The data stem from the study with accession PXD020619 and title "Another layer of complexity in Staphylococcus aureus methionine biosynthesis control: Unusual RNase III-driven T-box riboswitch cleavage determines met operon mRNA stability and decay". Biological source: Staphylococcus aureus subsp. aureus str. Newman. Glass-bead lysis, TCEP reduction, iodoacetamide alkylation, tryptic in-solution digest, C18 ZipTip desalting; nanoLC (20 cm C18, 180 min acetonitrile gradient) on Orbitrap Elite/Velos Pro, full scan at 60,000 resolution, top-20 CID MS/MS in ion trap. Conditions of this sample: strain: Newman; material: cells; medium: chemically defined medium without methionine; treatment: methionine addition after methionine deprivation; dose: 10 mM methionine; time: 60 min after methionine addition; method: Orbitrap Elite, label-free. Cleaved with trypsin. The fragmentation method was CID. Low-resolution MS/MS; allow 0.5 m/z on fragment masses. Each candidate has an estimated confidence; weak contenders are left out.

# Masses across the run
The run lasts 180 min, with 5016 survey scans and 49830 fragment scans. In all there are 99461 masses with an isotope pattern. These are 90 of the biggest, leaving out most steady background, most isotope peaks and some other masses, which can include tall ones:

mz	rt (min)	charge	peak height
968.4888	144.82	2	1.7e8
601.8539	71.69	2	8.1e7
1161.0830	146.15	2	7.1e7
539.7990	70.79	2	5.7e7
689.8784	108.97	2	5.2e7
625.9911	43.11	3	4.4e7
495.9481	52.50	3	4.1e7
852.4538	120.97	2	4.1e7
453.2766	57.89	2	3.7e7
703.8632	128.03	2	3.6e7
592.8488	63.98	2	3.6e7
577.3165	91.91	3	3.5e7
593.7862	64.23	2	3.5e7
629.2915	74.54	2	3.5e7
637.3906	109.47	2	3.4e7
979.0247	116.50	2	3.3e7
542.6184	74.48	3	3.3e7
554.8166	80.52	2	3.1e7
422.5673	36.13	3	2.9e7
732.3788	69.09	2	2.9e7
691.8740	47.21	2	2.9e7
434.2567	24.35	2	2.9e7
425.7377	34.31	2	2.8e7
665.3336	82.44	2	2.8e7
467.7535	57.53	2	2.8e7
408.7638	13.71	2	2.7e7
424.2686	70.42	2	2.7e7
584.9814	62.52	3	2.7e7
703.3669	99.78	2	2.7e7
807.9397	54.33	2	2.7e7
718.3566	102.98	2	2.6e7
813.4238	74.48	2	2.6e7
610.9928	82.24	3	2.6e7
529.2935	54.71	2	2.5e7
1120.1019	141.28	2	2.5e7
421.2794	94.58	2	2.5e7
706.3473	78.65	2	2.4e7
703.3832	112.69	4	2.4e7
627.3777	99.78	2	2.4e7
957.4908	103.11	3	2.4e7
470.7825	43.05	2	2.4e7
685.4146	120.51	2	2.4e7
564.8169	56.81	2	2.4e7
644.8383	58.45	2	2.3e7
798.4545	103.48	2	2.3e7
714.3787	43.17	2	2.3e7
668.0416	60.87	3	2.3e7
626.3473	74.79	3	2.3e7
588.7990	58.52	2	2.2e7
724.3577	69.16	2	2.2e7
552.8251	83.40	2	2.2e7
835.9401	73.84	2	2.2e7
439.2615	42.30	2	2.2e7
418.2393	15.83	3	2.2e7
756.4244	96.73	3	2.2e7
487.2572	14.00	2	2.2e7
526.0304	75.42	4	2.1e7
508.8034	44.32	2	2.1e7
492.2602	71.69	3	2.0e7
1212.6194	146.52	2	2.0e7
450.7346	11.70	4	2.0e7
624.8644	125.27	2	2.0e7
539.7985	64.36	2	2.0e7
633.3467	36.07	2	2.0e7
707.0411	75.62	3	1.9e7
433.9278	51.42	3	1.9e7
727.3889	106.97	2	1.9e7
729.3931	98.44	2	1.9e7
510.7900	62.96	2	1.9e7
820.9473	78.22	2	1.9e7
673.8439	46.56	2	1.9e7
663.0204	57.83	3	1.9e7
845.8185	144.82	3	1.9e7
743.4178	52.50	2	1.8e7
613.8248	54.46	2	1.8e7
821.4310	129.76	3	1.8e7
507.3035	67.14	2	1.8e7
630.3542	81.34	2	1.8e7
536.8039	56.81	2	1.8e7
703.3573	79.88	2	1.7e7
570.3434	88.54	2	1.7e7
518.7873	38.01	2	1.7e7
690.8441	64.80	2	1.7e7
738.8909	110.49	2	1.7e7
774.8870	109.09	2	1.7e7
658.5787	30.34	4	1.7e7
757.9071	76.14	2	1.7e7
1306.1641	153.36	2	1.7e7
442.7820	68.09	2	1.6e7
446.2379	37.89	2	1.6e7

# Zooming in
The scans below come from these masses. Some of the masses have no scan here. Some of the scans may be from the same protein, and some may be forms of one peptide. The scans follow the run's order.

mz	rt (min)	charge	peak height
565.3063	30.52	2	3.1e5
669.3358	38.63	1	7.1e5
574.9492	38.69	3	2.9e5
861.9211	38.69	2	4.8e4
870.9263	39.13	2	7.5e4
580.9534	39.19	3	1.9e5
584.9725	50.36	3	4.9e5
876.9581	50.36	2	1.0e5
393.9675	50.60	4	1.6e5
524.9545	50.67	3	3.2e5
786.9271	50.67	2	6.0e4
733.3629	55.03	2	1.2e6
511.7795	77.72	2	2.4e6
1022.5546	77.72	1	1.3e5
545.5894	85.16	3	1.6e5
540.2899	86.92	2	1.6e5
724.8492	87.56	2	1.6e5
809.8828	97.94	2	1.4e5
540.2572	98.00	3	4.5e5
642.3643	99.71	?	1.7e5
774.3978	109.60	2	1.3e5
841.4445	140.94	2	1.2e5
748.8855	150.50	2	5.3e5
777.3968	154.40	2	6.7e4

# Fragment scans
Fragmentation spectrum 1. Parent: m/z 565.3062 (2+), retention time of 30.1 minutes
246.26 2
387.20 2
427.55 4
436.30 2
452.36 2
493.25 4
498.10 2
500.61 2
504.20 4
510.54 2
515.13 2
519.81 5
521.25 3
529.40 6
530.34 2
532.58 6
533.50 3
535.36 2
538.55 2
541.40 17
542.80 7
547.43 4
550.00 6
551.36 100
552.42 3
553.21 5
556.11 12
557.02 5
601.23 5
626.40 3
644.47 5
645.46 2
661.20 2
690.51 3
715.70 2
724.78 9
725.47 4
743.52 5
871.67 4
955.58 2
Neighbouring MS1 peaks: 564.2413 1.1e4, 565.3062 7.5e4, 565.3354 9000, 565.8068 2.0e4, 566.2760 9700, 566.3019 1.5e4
Leading candidate: unidentified

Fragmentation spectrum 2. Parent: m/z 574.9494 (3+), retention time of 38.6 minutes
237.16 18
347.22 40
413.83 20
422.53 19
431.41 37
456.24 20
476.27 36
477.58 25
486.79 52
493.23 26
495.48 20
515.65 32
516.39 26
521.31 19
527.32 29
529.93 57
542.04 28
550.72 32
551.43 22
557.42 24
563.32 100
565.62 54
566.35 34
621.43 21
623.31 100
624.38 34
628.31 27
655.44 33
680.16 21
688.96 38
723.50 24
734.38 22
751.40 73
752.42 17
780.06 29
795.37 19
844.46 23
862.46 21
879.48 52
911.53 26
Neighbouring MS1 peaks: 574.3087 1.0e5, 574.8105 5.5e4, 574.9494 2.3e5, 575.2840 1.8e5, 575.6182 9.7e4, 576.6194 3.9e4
Leading candidate: M[+15.9949]KQLE[-18.0106]SEQQFESLK (0.20) or M[+15.9949]KQLESE[-18.0106]QQFESLK (0.10) or M[+15.9949]KQLES[-18.0106]EQQFESLK (0.05) or anything else (0.65)
Same sequence; the site is what is uncertain.
Assigned peaks, assuming the first: y5 at 623.31, y6 at 751.40, b8 2+ at 486.79, y7 at 879.48, y3 at 347.22, b11 2+ at 688.96, y4 at 476.27, b9 2+ at 550.72, b13-H2O 2+ or y13-NH3 2+ at 780.06, b5 at 628.31, b12-H2O 2+ at 723.50, b7 at 844.46, y6-NH3 at 734.38, y7-NH3 at 862.46, b7-H2O 2+ at 413.83, y6 isotope at 752.42

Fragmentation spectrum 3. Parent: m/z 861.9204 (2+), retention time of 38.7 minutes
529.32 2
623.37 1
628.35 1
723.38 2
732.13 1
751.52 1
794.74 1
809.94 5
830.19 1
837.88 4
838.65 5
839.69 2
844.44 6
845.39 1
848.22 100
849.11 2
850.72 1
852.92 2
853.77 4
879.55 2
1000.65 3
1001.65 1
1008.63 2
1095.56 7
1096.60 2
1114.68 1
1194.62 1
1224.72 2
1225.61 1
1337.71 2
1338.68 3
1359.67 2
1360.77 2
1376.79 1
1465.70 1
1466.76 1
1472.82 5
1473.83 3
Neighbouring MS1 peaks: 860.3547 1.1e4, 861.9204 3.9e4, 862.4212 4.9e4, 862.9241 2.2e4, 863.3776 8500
Leading candidate: unknown

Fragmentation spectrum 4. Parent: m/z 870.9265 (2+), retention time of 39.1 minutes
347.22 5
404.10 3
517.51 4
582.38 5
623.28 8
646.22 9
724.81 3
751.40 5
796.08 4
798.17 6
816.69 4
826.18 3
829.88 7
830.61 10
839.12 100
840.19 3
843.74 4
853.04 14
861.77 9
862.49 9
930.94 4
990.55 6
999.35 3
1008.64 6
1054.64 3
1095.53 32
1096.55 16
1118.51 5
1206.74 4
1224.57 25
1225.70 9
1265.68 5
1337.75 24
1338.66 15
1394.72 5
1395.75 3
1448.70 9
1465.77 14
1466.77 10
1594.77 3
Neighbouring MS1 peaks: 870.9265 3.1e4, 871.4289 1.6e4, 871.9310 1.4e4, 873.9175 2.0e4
Leading candidate: M[+15.9949]KQLESEQQFESLK (0.99)
Assigned peaks: y9 at 1095.53, y10 at 1224.57, y11 at 1337.75, y9 isotope at 1096.55, y11 isotope at 1338.66, y12 at 1465.77, y12 isotope at 1466.77, precursor-H2O 2+ at 861.77, y10 isotope at 1225.70, y12-NH3 at 1448.70, b5 at 646.22, y5 at 623.28, y8 at 1008.64, b9 at 1118.51, b11 at 1394.72, y3 at 347.22, b10 at 1265.68, y6 at 751.40, b4 at 517.51, y10-H2O at 1206.74, b3 at 404.10, b11 isotope at 1395.75, b13 at 1594.77

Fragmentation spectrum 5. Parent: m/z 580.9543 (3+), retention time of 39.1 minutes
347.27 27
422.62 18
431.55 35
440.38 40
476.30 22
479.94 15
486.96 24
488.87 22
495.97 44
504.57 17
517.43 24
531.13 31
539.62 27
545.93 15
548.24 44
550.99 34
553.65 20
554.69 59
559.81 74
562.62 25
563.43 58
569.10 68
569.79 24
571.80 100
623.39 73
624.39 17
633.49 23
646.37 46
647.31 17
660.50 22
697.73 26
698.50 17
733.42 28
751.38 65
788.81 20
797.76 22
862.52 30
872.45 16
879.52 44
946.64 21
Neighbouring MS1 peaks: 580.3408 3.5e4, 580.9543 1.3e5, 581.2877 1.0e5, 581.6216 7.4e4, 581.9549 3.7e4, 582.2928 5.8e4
The same neutral mass as scan 4, at another charge and at about the same time. Shared peaks include scan 4's b4, b5, y3, y5 and y6.
Leading candidate: M[+15.9949]KQLESEQQFESLK (0.99)
Assigned peaks: b9 2+ at 559.81, y5 at 623.39, y6 at 751.38, b5 at 646.37, b8 2+ at 495.97, y9 2+ at 548.24, y7 at 879.52, y7 2+ at 440.38, b7 2+ or y7-H2O 2+ at 431.55, b9-H2O 2+ at 550.99, b7 or y7-NH3 at 862.52, b6 or y12 2+ at 733.42, y3 at 347.27, b11 2+ at 697.73, b8-H2O 2+ at 486.96, b4 at 517.43, b10 2+ at 633.49, y4 at 476.30, y11-H2O 2+ at 660.50, y13 2+ or b13 2+ at 797.76, y5 isotope at 624.39, b5 isotope at 647.31

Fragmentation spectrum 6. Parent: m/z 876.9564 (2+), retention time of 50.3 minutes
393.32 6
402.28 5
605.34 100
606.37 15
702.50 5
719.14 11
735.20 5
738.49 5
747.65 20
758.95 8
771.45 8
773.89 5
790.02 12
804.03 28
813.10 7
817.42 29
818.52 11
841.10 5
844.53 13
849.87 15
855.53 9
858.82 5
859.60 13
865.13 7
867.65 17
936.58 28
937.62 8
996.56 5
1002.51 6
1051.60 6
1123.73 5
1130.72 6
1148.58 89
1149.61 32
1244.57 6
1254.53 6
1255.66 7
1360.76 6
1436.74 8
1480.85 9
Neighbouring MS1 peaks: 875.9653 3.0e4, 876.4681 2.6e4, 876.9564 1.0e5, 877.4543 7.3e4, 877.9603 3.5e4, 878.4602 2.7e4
Leading candidate: HVRPDPDAYGSQLGLK (0.99)
Assigned peaks: b5 at 605.34, y11 at 1148.58, y11 isotope at 1149.61, b7 at 817.42, b15 2+ at 804.03, y9 at 936.58, b14 2+ at 747.65, b5 isotope at 606.37, b13 2+ at 719.14, b7 isotope at 818.52, b13 at 1436.74, y9 isotope at 937.62, y14 2+ at 758.95, y13 at 1360.76, b3 at 393.32, y11-H2O at 1130.72

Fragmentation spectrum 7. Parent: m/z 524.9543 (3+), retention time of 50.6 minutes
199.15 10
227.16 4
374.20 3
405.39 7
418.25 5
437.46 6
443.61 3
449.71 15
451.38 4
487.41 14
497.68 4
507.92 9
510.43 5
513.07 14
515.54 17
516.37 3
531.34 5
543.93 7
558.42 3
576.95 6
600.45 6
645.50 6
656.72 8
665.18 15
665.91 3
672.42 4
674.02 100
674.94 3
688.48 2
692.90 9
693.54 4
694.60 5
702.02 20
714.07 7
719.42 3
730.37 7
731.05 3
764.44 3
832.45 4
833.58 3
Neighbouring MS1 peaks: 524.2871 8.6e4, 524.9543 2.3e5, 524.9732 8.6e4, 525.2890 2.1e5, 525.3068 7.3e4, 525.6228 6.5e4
Leading candidate: LIGHDIDHNALLNK (0.99)
Assigned peaks: y12 2+ at 674.02, y12 3+ at 449.71, y12-H2O 2+ or y12-NH3 2+ at 665.18, y4 at 487.41, a2 at 199.15, b12 2+ at 656.72, y13 2+ at 730.37, b13 2+ at 714.07, b10 2+ at 543.93, y7 2+ at 405.39, b11 2+ at 600.45, y10 2+ at 576.95, y11 2+ at 645.50, y6 at 672.42, b8 2+ at 451.38, b2 at 227.16, y5 at 558.42, b7 at 764.44, y3 at 374.20

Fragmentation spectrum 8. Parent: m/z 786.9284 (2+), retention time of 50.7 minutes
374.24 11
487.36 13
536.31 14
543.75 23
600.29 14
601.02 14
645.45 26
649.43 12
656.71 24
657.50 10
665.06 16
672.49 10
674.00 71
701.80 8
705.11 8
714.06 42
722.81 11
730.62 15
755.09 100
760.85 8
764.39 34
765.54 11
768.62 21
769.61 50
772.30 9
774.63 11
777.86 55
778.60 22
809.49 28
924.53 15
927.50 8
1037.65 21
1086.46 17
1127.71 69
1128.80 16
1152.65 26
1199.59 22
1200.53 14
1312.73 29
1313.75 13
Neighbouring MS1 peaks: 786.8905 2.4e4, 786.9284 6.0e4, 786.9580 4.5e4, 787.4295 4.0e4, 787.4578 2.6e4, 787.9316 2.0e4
Same neutral mass as scan 7, at another charge and at about the same time. The peaks in common include that scan's b11 2+, b13 2+, y3, y4, y6, y11 2+, y12 2+ and y13 2+.
Leading candidate: LIGHDIDHNALLNK (0.99)
Assigned peaks: y12 2+ at 674.00, precursor-H2O 2+ at 777.86, b13 2+ at 714.06, b7 at 764.39, b12 at 1312.73, y7 at 809.49, y11 2+ at 645.45, y10 at 1152.65, b10 2+ at 543.75, b11 at 1199.59, y9 at 1037.65, b10 at 1086.46, y12-H2O 2+ at 665.06, y13 2+ at 730.62, y8 at 924.53, b11 2+ at 600.29, b5 at 536.31, b11 isotope at 1200.53, y4 at 487.36, b12 isotope at 1313.75, b6 at 649.43, b7 isotope at 765.54, y3 at 374.24, y6 at 672.49, b13-H2O 2+ at 705.11

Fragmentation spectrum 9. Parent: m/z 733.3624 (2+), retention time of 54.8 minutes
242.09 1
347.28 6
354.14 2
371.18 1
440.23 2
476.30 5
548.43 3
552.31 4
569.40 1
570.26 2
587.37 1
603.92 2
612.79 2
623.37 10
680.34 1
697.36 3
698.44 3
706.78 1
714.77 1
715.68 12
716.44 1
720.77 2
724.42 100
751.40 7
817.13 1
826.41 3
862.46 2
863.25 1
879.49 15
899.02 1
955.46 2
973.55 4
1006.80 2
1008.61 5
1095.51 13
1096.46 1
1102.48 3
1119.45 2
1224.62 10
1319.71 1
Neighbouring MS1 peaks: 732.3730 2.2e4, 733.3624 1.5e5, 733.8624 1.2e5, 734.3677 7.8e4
Compared with scan 4, this peptide measures about 275.13 Da lighter. Recurring here: that scan's y3, y5, y6, y8, y9 and y10. Shifted by that mass: scan 4's b5 to 371.18 (b3 here).
Leading candidate: QLESEQQFESLK (0.99)
Assigned peaks: precursor-H2O 2+ at 724.42, y7 at 879.49, y9 at 1095.51, y10 at 1224.62, y5 at 623.37, y6 at 751.40, y3 at 347.28, y4 at 476.30, y8 at 1008.61, b8-NH3 at 973.55, b7-NH3 at 826.41, b6-H2O at 697.36, b9-NH3 at 1102.48, y9 2+ at 548.43, y7-NH3 at 862.46, b5-NH3 at 570.26, b3 at 371.18, y9 isotope at 1096.46

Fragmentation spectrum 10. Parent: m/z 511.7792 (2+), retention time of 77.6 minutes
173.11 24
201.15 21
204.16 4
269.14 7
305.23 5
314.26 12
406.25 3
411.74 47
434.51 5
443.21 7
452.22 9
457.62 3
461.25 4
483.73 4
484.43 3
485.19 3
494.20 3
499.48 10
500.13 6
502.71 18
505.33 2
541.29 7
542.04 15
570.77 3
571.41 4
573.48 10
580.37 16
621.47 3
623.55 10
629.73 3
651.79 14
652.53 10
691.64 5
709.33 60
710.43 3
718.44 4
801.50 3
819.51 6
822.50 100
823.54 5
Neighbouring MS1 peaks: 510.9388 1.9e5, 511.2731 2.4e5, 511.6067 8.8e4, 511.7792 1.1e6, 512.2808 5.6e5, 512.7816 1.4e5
Leading candidate: SLIEQFTGK (0.99)
Assigned peaks: y7 at 822.50, y6 at 709.33, y7 2+ at 411.74, a2 at 173.11, b2 at 201.15, precursor-H2O 2+ at 502.71, y5 at 580.37, b3 at 314.26, y4 at 452.22, b4 at 443.21, b7 at 819.51, y3 at 305.23, y7 isotope at 823.54, y2 at 204.16, b5 at 571.41, b6 at 718.44, b7-H2O at 801.50, y6 isotope at 710.43

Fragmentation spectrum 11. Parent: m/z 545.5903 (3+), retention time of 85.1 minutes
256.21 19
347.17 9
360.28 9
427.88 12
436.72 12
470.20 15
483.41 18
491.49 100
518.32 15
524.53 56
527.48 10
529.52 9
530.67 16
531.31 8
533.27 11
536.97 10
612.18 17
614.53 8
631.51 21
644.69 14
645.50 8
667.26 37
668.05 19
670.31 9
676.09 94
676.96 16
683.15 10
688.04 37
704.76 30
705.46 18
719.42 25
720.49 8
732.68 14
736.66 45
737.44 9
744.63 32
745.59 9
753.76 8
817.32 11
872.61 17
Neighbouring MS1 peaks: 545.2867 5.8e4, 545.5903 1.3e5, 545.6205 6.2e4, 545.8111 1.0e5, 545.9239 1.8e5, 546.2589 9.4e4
Leading candidate: YPM[+15.9949]FDFVSVDRDK (0.99)
Assigned peaks: y12 3+ at 491.49, y12 2+ at 736.66, y11 2+ at 688.04, b12 2+ at 744.63, y6 at 719.42, y8 2+ at 483.41, b6 at 817.32, y4 at 533.27, y6 2+ at 360.28, b5 at 670.31, y6 isotope at 720.49, y10 2+ at 614.53

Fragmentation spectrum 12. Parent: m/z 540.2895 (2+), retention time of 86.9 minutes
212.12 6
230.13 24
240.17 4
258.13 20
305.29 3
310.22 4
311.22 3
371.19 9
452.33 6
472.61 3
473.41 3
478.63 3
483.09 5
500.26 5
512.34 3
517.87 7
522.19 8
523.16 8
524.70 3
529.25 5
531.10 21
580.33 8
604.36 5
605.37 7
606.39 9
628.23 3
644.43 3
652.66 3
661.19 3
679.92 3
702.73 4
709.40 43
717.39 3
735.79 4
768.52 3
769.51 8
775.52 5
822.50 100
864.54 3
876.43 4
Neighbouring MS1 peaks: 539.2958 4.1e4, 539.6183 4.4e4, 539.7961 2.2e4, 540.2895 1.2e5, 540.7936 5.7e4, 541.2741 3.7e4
Relative to scan 10, the neutral mass is about 57.02 Da heavier. Recurring here: scan 10's y3, y4, y5, y6 and y7. Shifted by that mass: scan 10's b2 to 258.13, b3 to 371.19, b4 to 500.26, b5 to 628.23, b6 to 775.52.
Leading candidate: [+57.0215]-SLIEQFTGK (0.60) or anything else (0.40)
Assigned peaks: y7 at 822.50, y6 at 709.40, a2 at 230.13, precursor-H2O 2+ at 531.10, b2 at 258.13, b3 at 371.19, y5 at 580.33, y4 at 452.33, b4 at 500.26, b6 at 775.52, b7 at 876.43, b2-H2O at 240.17, y3 at 305.29, b5 at 628.23

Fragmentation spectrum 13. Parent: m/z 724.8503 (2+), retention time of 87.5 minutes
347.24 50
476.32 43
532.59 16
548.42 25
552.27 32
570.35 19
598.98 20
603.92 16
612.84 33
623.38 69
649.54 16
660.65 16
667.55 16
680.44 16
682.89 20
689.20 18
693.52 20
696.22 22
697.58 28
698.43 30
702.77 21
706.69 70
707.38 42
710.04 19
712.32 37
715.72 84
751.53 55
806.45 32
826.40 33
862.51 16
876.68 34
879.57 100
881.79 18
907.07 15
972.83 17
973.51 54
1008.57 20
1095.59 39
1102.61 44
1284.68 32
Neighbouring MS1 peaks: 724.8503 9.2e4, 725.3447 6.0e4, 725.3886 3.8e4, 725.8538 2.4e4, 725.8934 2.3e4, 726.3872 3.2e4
Relative to scan 9, the neutral mass is about 17.02 Da lighter. Shared peaks include that scan's y3, y4, y5, y6, y7, y8, y9 and y9 2+.
Leading candidate: [-17.0265]-QLESEQQFESLK (0.99)
Assigned peaks: y7 at 879.57, precursor-H2O 2+ at 715.72, y5 at 623.38, y6 at 751.53, b8 at 973.51, y3 at 347.24, b9 at 1102.61, y4 at 476.32, y9 at 1095.59, y10 2+ at 612.84, b7 at 826.40, b5-H2O at 552.27, b11-H2O at 1284.68, b6 at 698.43, y9 2+ at 548.42, y8 at 1008.57, b5 at 570.35, y7-NH3 at 862.51, b6-H2O at 680.44, y10-H2O 2+ at 603.92

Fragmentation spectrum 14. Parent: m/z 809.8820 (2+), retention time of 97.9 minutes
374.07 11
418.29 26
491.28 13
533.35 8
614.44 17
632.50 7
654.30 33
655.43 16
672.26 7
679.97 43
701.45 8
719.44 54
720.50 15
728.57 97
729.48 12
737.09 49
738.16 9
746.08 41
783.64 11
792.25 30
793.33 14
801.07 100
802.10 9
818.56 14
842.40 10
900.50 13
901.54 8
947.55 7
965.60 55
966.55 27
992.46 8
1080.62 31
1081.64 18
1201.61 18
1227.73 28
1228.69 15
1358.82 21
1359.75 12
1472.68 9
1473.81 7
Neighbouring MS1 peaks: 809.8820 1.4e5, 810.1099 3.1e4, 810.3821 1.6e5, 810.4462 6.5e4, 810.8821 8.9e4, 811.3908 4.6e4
Relative to scan 11, the neutral mass is about 16.00 Da lighter. The peaks in common include scan 11's y4 and y6. Moved by the same mass, divided by the ion's charge: that scan's b5 to 654.30, b12 2+ to 737.09, y11 2+ to 679.97, y12 2+ to 728.57.
Leading candidate: YPMFDFVSVDRDK (0.99)
Assigned peaks: precursor-H2O 2+ at 801.07, y12 2+ at 728.57, y8 at 965.60, y6 at 719.44, b12 2+ at 737.09, y11 2+ at 679.97, b5 at 654.30, y9 at 1080.62, y10 at 1227.73, y8 isotope at 966.55, y3 at 418.29, y11 at 1358.82, b10 at 1201.61, y9 isotope at 1081.64, y5-H2O or y10 2+ at 614.44, b5 isotope at 655.43, y10 isotope at 1228.69, y6 isotope at 720.50, y7 at 818.56, b7 at 900.50, y11 isotope at 1359.75, b12 at 1472.68, y4 at 533.35, b7 isotope at 901.54, y6-H2O at 701.45, y5 at 632.50, b12 isotope at 1473.81, y8-H2O at 947.55

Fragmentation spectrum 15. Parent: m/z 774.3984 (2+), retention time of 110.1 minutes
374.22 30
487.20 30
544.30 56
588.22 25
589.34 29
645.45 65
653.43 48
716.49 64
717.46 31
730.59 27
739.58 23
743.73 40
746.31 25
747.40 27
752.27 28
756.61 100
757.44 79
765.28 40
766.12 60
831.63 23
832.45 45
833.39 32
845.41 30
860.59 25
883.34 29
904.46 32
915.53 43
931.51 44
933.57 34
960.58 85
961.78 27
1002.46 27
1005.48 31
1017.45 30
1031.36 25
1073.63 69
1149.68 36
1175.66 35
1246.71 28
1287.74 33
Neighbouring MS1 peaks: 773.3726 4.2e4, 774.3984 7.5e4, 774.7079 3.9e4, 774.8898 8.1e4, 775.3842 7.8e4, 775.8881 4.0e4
Leading candidate: IWVFAVDEGNEIR (0.99)
Assigned peaks: b8 at 960.58, b6 at 716.49, y7 at 832.45, y8 at 931.51, precursor-H2O 2+ at 765.28, y10 at 1149.68, y6 at 717.46, b9 at 1017.45, a5 at 589.34, y9 at 1002.46, y5 at 588.22, b7 at 831.63

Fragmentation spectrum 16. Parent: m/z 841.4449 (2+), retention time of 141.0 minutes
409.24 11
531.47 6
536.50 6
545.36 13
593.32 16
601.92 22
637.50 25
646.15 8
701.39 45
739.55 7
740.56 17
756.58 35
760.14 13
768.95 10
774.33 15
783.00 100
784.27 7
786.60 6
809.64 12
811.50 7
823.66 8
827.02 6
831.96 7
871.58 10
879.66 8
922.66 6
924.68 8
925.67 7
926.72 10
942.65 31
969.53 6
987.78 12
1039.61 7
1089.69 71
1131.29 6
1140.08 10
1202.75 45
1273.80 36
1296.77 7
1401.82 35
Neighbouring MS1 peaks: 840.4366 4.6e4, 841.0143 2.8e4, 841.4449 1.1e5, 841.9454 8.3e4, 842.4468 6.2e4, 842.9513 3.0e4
Leading candidate: [+57.0215]-KSIEQIDAFLAQYV (0.50) or K[+57.0215]SIEQIDAFLAQYV (0.15) or anything else (0.35)
Same sequence; the site is what is uncertain.
Assigned peaks, assuming the first: b13 2+ at 783.00, b9 at 1089.69, b12 2+ at 701.39, b10 at 1202.75, b11 at 1273.80, b12 at 1401.82, b6 at 756.58, b8 at 942.65, b11 2+ at 637.50, b10 2+ at 601.92, y6 at 740.56, y5 at 593.32, b9 2+ at 545.36, y3 at 409.24, b7 at 871.58, y8 at 926.72, b8-H2O at 924.68, y11 at 1296.77, y9 at 1039.61, y7 at 811.50, b6-NH3 at 739.55

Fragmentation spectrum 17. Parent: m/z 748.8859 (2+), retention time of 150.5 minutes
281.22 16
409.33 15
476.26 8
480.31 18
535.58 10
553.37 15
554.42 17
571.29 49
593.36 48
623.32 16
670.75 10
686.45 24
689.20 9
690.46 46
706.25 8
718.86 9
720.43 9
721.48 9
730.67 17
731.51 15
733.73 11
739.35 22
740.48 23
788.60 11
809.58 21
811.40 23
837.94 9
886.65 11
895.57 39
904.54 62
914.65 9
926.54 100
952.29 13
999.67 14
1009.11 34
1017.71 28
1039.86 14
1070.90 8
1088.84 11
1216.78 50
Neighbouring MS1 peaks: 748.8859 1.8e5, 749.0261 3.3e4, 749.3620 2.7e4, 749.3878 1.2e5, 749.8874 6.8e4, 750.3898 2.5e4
Leading candidate: SIEQIDAFLAQYV (0.99)
Assigned peaks: y8 at 926.54, b8 at 904.54, b11 at 1216.78, b5 at 571.29, y5 at 593.36, b9 at 1017.71, b6 at 686.45, y7 at 811.40, y6 at 740.48, b7-H2O at 739.35, y4 at 480.31, b5-NH3 at 554.42, y2 at 281.22, y3 at 409.33, b5-H2O at 553.37, b9-H2O at 999.67

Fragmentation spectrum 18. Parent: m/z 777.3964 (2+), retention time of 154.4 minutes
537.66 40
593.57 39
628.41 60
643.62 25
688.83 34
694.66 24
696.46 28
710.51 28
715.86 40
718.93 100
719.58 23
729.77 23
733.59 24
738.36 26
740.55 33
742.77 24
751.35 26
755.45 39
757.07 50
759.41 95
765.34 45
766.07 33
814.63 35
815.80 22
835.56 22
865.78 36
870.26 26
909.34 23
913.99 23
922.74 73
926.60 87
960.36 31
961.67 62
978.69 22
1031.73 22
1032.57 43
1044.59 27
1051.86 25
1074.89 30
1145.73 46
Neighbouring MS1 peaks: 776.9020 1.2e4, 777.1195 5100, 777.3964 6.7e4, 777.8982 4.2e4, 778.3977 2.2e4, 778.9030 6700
Leading candidate: [+57.0215]-SIEQIDAFLAQYV (0.35) or anything else (0.65)
Assigned peaks: y8 at 926.60, b8 at 961.67, b5 at 628.41, b10 at 1145.73, y5 at 593.57, b7 at 814.63, y6 at 740.55, b9 at 1074.89, b7 isotope at 815.80

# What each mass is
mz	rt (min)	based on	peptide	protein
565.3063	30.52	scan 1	unknown	-
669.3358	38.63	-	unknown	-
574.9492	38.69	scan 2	M[+15.9949]KQLE[-18.0106]SEQQFESLK (only a guess)	Thioredoxin homolog (A0A0H3K931), if the peptide is right
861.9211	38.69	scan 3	unknown	-
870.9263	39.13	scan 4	M[+15.9949]KQLESEQQFESLK	Thioredoxin homolog (A0A0H3K931)
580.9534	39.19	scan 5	M[+15.9949]KQLESEQQFESLK	Thioredoxin homolog (A0A0H3K931)
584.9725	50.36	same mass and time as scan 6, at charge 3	HVRPDPDAYGSQLGLK	RecJ-like phosphoesterase (A0A0H3K906)
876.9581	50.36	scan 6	HVRPDPDAYGSQLGLK	RecJ-like phosphoesterase (A0A0H3K906)
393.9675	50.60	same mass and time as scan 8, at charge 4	LIGHDIDHNALLNK	RecJ-like phosphoesterase (A0A0H3K906)
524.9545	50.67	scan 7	LIGHDIDHNALLNK	RecJ-like phosphoesterase (A0A0H3K906)
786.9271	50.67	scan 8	LIGHDIDHNALLNK	RecJ-like phosphoesterase (A0A0H3K906)
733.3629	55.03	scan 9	QLESEQQFESLK	Thioredoxin homolog (A0A0H3K931)
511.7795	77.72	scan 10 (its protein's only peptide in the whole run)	SLIEQFTGK	psmA1 (rests on one peptide)
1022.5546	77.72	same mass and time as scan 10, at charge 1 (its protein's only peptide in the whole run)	SLIEQFTGK	psmA1 (rests on one peptide)
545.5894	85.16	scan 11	YPM[+15.9949]FDFVSVDRDK	Thioredoxin homolog (A0A0H3K931)
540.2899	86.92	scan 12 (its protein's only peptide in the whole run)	[+57.0215]-SLIEQFTGK (uncertain)	psmA1, if the peptide is right (rests on one peptide)
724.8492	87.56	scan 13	[-17.0265]-QLESEQQFESLK	Thioredoxin homolog (A0A0H3K931)
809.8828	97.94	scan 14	YPMFDFVSVDRDK	Thioredoxin homolog (A0A0H3K931)
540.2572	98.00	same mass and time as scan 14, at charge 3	YPMFDFVSVDRDK	Thioredoxin homolog (A0A0H3K931)
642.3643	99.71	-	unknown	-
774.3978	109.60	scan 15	IWVFAVDEGNEIR	RecJ-like phosphoesterase (A0A0H3K906)
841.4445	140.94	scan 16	[+57.0215]-KSIEQIDAFLAQYV (only a guess)	Thioredoxin homolog (A0A0H3K931), if the peptide is right
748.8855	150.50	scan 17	SIEQIDAFLAQYV	Thioredoxin homolog (A0A0H3K931)
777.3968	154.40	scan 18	[+57.0215]-SIEQIDAFLAQYV (only a guess)	Thioredoxin homolog (A0A0H3K931), if the peptide is right

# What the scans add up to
- Scans 4, 5, 9, 11, 13, 14 and 17: 4 peptides of Thioredoxin homolog (NWMN_1637, A0A0H3K931). These scans cover residues 1-14, 44-56 and 91-103 of its 103 residues. Scans 2, 16 and 18 may belong here too.
- Scans 6, 7, 8 and 15: 3 peptides of RecJ-like phosphoesterase (NWMN_1598, A0A0H3K906). These scans cover residues 23-38, 178-191 and 252-264 of its 313 residues.